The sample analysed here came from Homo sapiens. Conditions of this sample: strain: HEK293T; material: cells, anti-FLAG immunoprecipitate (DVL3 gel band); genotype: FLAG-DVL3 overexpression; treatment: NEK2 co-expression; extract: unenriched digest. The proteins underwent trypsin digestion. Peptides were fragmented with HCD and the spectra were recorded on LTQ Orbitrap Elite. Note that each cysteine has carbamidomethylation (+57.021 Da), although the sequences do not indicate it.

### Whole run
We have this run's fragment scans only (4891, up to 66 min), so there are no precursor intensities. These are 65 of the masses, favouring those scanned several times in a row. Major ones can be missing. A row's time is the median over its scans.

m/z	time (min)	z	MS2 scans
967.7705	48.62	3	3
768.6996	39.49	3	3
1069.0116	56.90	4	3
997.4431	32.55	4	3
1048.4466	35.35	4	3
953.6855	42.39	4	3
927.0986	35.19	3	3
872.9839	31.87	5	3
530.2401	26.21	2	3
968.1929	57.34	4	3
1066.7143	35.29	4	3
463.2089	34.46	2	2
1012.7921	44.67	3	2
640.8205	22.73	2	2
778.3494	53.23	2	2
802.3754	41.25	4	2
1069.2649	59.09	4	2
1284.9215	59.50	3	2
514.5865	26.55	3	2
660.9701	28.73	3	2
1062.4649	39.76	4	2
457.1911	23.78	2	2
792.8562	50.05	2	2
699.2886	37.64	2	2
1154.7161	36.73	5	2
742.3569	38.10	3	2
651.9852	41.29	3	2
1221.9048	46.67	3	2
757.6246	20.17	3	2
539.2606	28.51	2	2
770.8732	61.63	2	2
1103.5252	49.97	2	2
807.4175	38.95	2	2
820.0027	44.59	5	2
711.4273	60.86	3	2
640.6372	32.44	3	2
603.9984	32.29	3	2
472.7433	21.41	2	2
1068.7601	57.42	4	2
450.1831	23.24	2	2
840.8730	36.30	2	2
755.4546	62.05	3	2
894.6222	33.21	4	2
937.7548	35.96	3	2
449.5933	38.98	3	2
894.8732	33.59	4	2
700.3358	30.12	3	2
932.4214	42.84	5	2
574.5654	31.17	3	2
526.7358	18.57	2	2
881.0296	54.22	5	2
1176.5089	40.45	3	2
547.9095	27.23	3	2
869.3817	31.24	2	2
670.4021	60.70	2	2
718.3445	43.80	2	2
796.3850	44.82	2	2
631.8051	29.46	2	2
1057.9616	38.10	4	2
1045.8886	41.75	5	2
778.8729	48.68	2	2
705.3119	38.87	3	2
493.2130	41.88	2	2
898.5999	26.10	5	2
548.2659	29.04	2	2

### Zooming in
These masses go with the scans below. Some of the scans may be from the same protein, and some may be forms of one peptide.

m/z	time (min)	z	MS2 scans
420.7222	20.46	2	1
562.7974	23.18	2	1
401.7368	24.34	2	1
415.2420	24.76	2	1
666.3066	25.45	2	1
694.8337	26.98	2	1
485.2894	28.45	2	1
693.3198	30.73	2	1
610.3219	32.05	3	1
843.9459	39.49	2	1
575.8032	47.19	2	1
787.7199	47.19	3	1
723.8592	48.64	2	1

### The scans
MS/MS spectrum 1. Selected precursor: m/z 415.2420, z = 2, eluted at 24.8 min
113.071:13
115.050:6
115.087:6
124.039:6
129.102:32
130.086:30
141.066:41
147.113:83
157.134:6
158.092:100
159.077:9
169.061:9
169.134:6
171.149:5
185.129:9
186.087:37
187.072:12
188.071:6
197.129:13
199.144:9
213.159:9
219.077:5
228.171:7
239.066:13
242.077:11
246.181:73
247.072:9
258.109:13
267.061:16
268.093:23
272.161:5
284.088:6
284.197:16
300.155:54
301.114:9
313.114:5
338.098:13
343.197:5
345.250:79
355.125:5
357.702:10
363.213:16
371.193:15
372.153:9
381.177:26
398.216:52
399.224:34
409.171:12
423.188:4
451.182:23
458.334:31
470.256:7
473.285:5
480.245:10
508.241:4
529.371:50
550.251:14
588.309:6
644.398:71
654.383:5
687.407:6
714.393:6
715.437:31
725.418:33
Peak assignments:
mz,ion
158.092,a2
147.113,y1
345.250,y3
246.181,y2
644.398,y6
300.155,int DAI
529.371,y5
186.087,b2
399.224,int DAIV
129.102,y1-H2O
715.437,y7
458.334,y4
130.086,y1-NH3
284.197,int AIV
371.193,int ADAI
258.109,int ADA
187.072,int AD
213.159,int IV
372.153,b4
301.114,b3
169.061,b2-NH3
199.144,int VV
185.129,int AI
159.077,int AD-CO
228.171,y2-H2O
157.134,int AI-CO
284.088,b3-NH3
355.125,b4-NH3
171.149,int VV-CO
Top candidate: NADAIVVK (99%)

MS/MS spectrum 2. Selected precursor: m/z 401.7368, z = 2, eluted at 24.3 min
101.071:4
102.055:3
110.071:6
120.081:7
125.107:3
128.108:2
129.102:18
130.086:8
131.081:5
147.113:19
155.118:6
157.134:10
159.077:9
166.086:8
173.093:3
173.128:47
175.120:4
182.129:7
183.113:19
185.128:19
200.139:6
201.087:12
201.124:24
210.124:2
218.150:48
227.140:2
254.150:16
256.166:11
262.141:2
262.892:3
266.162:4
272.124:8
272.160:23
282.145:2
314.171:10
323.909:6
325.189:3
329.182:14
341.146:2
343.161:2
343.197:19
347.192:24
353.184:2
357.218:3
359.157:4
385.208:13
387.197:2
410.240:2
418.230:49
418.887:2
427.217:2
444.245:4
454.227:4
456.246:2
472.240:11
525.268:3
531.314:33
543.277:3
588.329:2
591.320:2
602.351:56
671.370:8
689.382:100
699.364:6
Peak assignments:
mz,ion
689.382,y7
602.351,y6
418.230,y4
218.150,y2
173.128,a2
531.314,y5
201.124,b2
347.192,y3
272.160,b3
183.113,b2-H2O
147.113,y1
185.128,int AL
343.197,int SALA
129.102,y1-H2O
254.150,b3-H2O
329.182,y3-H2O
385.208,int ALAE
201.087,int AE
256.166,int ALA
157.134,int AL-CO
314.171,int LAE
159.077,int SA
671.370,y7-H2O
130.086,y1-NH3
272.124,int AEA
200.139,y2-H2O
131.081,int SA-CO
266.162,y5++
173.093,int AE-CO
102.055,Imm-E
Top candidate: LSALAEAK (99%)

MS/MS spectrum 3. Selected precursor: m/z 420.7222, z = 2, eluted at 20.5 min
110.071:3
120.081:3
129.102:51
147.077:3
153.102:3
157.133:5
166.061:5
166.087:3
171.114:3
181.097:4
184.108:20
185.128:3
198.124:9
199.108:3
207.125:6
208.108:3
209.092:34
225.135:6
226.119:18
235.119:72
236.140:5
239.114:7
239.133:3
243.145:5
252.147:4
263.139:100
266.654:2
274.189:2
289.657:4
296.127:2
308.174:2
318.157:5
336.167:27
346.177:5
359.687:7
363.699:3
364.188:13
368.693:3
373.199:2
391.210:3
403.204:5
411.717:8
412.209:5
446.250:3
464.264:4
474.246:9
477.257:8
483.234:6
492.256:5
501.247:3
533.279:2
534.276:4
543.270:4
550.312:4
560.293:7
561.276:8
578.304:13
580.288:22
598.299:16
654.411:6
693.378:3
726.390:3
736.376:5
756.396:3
Peak assignments:
mz,ion
263.139,y2
235.119,int PH
336.167,int PHT
580.288,y5-H2O
226.119,b2-NH3
598.299,y5
364.188,y3
578.304,b5
477.257,b4
561.276,b5-NH3
411.717,parent-H2O++
239.114,int HT
560.293,b5-H2O
225.135,b2-H2O
483.234,y4-H2O
207.125,int PH-CO
243.145,b2
346.177,y3-H2O
318.157,int PHT-H2O
412.209,parent-NH3++
289.657,b5++
550.312,a5
464.264,int KPHT
181.097,int TP-H2O
501.247,y4
239.133,b4++
199.108,int TP
120.081,Imm-F
726.390,y6
110.071,Imm-H
363.699,y6++
166.087,y1
171.114,int TP-CO
Top candidate: NKPHTPF (99%)

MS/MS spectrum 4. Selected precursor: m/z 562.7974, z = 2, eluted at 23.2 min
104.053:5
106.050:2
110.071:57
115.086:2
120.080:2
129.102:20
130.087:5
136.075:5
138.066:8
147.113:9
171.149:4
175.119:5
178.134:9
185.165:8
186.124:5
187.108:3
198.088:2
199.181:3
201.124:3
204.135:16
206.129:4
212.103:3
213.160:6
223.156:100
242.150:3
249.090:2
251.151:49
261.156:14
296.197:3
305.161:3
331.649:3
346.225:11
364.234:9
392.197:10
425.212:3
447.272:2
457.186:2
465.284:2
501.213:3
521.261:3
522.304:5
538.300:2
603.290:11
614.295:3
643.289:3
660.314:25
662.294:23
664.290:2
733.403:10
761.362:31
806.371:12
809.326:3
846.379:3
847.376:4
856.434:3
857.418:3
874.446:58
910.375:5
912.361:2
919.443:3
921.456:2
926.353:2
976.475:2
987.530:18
Peak assignments:
mz,ion
223.156,a2
874.446,y9
110.071,Imm-H
251.151,b2
761.362,y8
660.314,y7
129.102,y1-H2O
987.530,y10
204.135,y2
261.156,y3
603.290,y6
346.225,b3-H2O
392.197,y4
733.403,b7
147.113,y1
364.234,b3
522.304,b5
104.053,Imm-M
130.087,y1-NH3
186.124,y2-H2O
187.108,y2-NH3
856.434,y9-H2O
643.289,y7-NH3
857.418,y9-NH3
212.103,int PN
921.456,b9
447.272,b4-H2O
465.284,b4
457.186,int PNMGG
Top candidate: HIITGPNMGGK (99%)

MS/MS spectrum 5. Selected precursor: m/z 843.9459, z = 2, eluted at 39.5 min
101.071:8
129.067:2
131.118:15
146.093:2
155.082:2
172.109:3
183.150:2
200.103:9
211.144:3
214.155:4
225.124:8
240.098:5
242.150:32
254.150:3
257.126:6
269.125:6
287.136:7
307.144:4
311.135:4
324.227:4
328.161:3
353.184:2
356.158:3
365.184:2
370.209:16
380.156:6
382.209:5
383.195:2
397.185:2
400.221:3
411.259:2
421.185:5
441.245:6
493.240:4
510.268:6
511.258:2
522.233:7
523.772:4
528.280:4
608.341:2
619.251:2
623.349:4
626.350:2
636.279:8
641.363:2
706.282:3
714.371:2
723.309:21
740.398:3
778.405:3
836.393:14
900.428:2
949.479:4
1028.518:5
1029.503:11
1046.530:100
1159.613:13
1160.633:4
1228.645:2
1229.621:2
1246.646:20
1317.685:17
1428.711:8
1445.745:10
Peak assignments:
mz,ion
1046.530,y9
242.150,b2
723.309,y6
1246.646,y11
1317.685,y12
370.209,b3
836.393,y7
1159.613,y10
1029.503,y9-NH3
1445.745,y13
200.103,int QA
101.071,Imm-Q
636.279,y5
225.124,b2-NH3
1428.711,y13-NH3
522.233,y4
287.136,int QAS
257.126,int QQ
269.125,int QAS-H2O
510.268,b5-H2O
441.245,b4
421.185,y3
1028.518,y9-H2O
307.144,y2
623.349,b6-H2O
528.280,b5
949.479,y8
214.155,a2
324.227,int LPL
523.772,y9++
211.144,int LP
328.161,int QQA
706.282,y6-NH3
172.109,int QA-CO
778.405,y14-H2O++
400.221,int QASL
619.251,y5-NH3
714.371,y13-H2O++
641.363,b6
411.259,int SLPL
183.150,int LP-CO
1228.645,y11-H2O
1229.621,y11-NH3
626.350,int PLLSNT
353.184,b3-NH3
Top candidate: LQQASLPLLSNTNCK (99%)

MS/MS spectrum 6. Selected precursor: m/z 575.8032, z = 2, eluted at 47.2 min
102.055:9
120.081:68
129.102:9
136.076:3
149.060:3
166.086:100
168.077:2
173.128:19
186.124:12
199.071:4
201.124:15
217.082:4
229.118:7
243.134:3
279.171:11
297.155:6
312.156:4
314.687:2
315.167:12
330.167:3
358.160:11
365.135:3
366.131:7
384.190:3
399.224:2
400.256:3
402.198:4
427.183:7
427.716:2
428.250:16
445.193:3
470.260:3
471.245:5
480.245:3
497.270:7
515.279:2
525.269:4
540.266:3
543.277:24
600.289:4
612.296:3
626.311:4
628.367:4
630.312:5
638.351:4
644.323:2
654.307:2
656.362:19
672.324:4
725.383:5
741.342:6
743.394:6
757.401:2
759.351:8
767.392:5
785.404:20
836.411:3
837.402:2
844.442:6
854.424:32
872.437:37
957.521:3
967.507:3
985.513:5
Peak assignments:
mz,ion
166.086,y1
120.081,Imm-F
872.437,b8
854.424,b8-H2O
543.277,b5
785.404,b7
656.362,b6
173.128,int SI-CO
428.250,b4
201.124,int SI
315.167,b3
186.124,b2
279.171,y2
358.160,int EID
102.055,Imm-E
229.118,int ID
297.155,b3-H2O
844.442,a8
985.513,b9
471.245,int EIDL
767.392,b7-H2O
199.071,int ES-H2O
525.269,b5-H2O
312.156,int LES-H2O
628.367,a6
638.351,b6-H2O
217.082,int ES
330.167,int LES
967.507,b9-H2O
243.134,int EI
957.521,a9
400.256,a4
445.193,int DLES
427.716,b8-H2O++
515.279,a5
Top candidate: GKEIDLESIF (99%)

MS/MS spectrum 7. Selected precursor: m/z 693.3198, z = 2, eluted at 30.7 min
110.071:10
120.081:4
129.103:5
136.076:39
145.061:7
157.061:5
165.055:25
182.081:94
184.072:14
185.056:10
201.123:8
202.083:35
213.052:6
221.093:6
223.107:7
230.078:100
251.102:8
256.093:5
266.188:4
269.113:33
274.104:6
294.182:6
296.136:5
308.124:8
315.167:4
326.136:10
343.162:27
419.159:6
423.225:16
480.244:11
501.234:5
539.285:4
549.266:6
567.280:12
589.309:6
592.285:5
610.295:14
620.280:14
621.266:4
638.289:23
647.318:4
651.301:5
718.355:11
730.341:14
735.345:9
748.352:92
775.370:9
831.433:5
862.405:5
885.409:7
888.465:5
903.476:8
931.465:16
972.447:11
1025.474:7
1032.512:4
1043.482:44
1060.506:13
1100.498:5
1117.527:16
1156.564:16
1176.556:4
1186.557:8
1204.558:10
Peak assignments:
mz,ion
230.078,b2
182.081,y1
748.352,y7
1043.482,y10
136.076,Imm-Y
202.083,a2
269.113,y2
343.162,b3
638.289,b6
931.465,b9
1156.564,y11
1117.527,b11
423.225,int PPVE
730.341,y7-H2O
610.295,a6
620.280,b6-H2O
1060.506,b10
567.280,int PPVEGS
480.244,int PPVEG
972.447,y9
110.071,Imm-H
1204.558,b12
326.136,y3
735.345,b7
903.476,a9
1186.557,b12-H2O
251.102,y2-H2O
308.124,y3-H2O
1025.474,y10-H2O
885.409,y8
145.061,int GS
294.182,int PPV
213.052,b2-NH3
274.104,int EGS
651.301,y6
256.093,int EGS-H2O
1100.498,b11-NH3
501.234,b5
296.136,int ASH
621.266,b6-NH3
1032.512,a10
315.167,a3
Top candidate: NDIASHPPVEGSY (99%)

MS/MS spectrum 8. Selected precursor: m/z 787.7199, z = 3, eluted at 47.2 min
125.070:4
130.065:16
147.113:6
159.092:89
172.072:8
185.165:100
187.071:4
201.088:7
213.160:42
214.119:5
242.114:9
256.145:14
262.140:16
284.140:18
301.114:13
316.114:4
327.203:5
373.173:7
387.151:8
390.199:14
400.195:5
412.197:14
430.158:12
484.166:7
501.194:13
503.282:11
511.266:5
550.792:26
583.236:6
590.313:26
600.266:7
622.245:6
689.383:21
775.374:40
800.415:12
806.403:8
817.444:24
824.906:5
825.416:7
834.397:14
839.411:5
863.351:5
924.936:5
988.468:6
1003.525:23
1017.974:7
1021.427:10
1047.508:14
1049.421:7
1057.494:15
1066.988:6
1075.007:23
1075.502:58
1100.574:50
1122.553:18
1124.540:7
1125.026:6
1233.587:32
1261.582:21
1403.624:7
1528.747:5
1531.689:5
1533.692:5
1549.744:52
Peak assignments: no ion series assigned
Top candidate: unknown

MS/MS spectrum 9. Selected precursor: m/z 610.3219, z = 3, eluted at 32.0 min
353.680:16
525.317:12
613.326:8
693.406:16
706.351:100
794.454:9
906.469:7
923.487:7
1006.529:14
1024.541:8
Peak assignments:
mz,ion
706.351,y6
353.680,y6++
693.406,b7
1006.529,b10-H2O
525.317,b5
794.454,b8
1024.541,b10
923.487,b9
906.469,y8
Top candidate: IRPASPATETVPAFSER (90%)

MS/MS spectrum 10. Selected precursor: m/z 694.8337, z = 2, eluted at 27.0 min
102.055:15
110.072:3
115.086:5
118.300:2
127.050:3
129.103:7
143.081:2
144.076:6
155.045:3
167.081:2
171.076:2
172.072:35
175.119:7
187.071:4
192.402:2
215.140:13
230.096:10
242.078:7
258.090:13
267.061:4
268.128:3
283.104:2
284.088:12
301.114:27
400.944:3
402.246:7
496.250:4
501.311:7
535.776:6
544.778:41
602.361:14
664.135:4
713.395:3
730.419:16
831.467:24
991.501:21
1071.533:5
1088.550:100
Peak assignments:
mz,ion
1088.550,y9
544.778,y9++
172.072,b2
301.114,b3
831.467,y7
991.501,y8
730.419,y6
102.055,Imm-E
602.361,y5
258.090,int PC
284.088,b3-NH3
230.096,int PC-CO
501.311,y4
175.119,y1
402.246,y3
144.076,a2
535.776,y9-H2O++
1071.533,y9-NH3
187.071,int GE
496.250,y8++
713.395,y6-NH3
155.045,b2-NH3
283.104,b3-H2O
Top candidate: NGEPCTQTVNLR (99%)

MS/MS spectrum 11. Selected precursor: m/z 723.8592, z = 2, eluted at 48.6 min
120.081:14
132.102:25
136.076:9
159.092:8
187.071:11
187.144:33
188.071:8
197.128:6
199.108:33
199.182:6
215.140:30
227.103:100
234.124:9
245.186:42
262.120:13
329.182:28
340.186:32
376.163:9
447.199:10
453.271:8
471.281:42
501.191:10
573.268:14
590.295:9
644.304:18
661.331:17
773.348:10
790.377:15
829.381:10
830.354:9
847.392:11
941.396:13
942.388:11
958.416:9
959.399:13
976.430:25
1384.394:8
Peak assignments:
mz,ion
227.103,int EP
471.281,y4
245.186,y2
199.108,int EP-CO
187.144,a2
340.186,int PEL
215.140,b2
329.182,b3
132.102,y1
976.430,b9
644.304,b6-NH3
661.331,b6
790.377,b7
120.081,Imm-F
573.268,b5-NH3
262.120,int NF
187.071,int EG
847.392,b8
773.348,b7-NH3
447.199,int NFNA
829.381,b8-H2O
590.295,b5
376.163,int NFN
958.416,b9-H2O
234.124,int NF-CO
453.271,y4-H2O
197.128,b2-H2O
Top candidate: TLNFNAEGEPELL (99%)

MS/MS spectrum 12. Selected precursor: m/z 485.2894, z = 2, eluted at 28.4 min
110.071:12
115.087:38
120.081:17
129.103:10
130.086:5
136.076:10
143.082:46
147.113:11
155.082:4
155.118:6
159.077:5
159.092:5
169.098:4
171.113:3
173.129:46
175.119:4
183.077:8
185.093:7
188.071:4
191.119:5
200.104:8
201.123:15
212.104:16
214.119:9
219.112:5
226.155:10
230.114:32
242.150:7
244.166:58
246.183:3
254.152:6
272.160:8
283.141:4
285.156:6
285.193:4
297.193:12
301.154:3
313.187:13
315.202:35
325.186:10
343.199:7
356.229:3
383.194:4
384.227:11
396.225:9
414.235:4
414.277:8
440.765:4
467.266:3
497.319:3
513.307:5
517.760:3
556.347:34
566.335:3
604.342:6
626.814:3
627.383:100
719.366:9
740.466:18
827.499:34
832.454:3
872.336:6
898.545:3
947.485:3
Peak assignments:
mz,ion
627.383,y7
244.166,y2
143.082,b2
173.129,int SI-CO
115.087,a2
315.202,y3
827.499,y9
556.347,y6
230.114,b3
740.466,y8
212.104,b3-H2O
201.123,int SI
313.187,int AAAV
297.193,y3-H2O
147.113,y1
129.103,y1-H2O
226.155,y2-H2O
325.186,b4-H2O
396.225,b5-H2O
214.119,int AAA
272.160,int ASI
343.199,b4
242.150,int AAV
254.152,int ASI-H2O
130.086,y1-NH3
159.077,int AS
414.235,b5
169.098,int AP
440.765,y10-H2O++
171.113,int AV
467.266,b6-H2O
Top candidate: AASIAAAVAPK (99%)

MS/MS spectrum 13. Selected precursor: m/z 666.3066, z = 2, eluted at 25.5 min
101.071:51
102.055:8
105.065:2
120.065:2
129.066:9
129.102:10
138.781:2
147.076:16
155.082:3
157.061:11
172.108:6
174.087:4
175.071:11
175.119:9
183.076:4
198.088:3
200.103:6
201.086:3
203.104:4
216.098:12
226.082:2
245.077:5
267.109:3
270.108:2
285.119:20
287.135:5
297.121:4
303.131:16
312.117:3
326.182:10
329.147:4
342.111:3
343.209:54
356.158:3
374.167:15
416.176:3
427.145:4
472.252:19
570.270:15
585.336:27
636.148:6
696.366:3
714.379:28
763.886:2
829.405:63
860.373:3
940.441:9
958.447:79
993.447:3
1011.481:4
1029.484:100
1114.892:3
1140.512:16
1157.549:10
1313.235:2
Peak assignments:
mz,ion
1029.484,y9
958.447,y8
829.405,y7
343.209,y3
101.071,Imm-Q
714.379,y6
585.336,y5
285.119,b3-H2O
472.252,y4
147.076,a2
1140.512,y10-NH3
303.131,b3
374.167,b4
570.270,y10-H2O++
216.098,int SQ
157.061,b2-H2O
175.071,b2
1157.549,y10
326.182,y3-NH3
175.119,y1
940.441,y8-H2O
102.055,Imm-E
172.108,int QA-CO
200.103,int QA
245.077,int ED
287.135,int SQA
329.147,int QAE
183.076,int AE-H2O
1011.481,y9-H2O
198.088,int SQ-H2O
696.366,y6-H2O
356.158,b4-H2O
201.086,int AE
416.176,int SQAE
Top candidate: SSQAEDELEPAR (99%)

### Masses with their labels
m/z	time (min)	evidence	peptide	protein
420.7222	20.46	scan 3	NKPHTPF	KIF2A (or a close relative)
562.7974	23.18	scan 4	HIITGPNMGGK	MSH2
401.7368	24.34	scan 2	LSALAEAK	MCM10
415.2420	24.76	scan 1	NADAIVVK	SND1
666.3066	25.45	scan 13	SSQAEDELEPAR	MCM10
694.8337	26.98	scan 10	NGEPCTQTVNLR	MCM10
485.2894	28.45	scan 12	AASIAAAVAPK	MCM10
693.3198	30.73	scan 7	NDIASHPPVEGSY	SND1
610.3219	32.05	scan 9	IRPASPATETVPAFSER	SND1
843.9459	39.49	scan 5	LQQASLPLLSNTNCK	Chymotrypsinogen A (P00766) of Bos taurus, a contaminant
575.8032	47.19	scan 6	GKEIDLESIF	KIF2A
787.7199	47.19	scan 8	no label	-
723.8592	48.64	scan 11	TLNFNAEGEPELL	CA2 of Bos taurus, a contaminant

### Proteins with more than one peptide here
- Scans 1, 7 and 9: 3 peptides of Staphylococcal nuclease domain-containing protein 1 (SND1, Q7KZF4). These scans cover residues 352-359, 422-438 and 716-728 of its 910 residues.
- Scans 2, 10, 12 and 13: 4 peptides of Protein MCM10 homolog (MCM10, Q7L590). These scans cover residues 396-407, 470-480, 651-658 and 705-716 of its 875 residues.
- Scans 3 and 6: 2 peptides of Kinesin-like protein KIF2A (KIF2A, O00139). These scans cover residues 51-60 and 498-504 of its 706 residues. 1 of the peptides could also come from a close relative.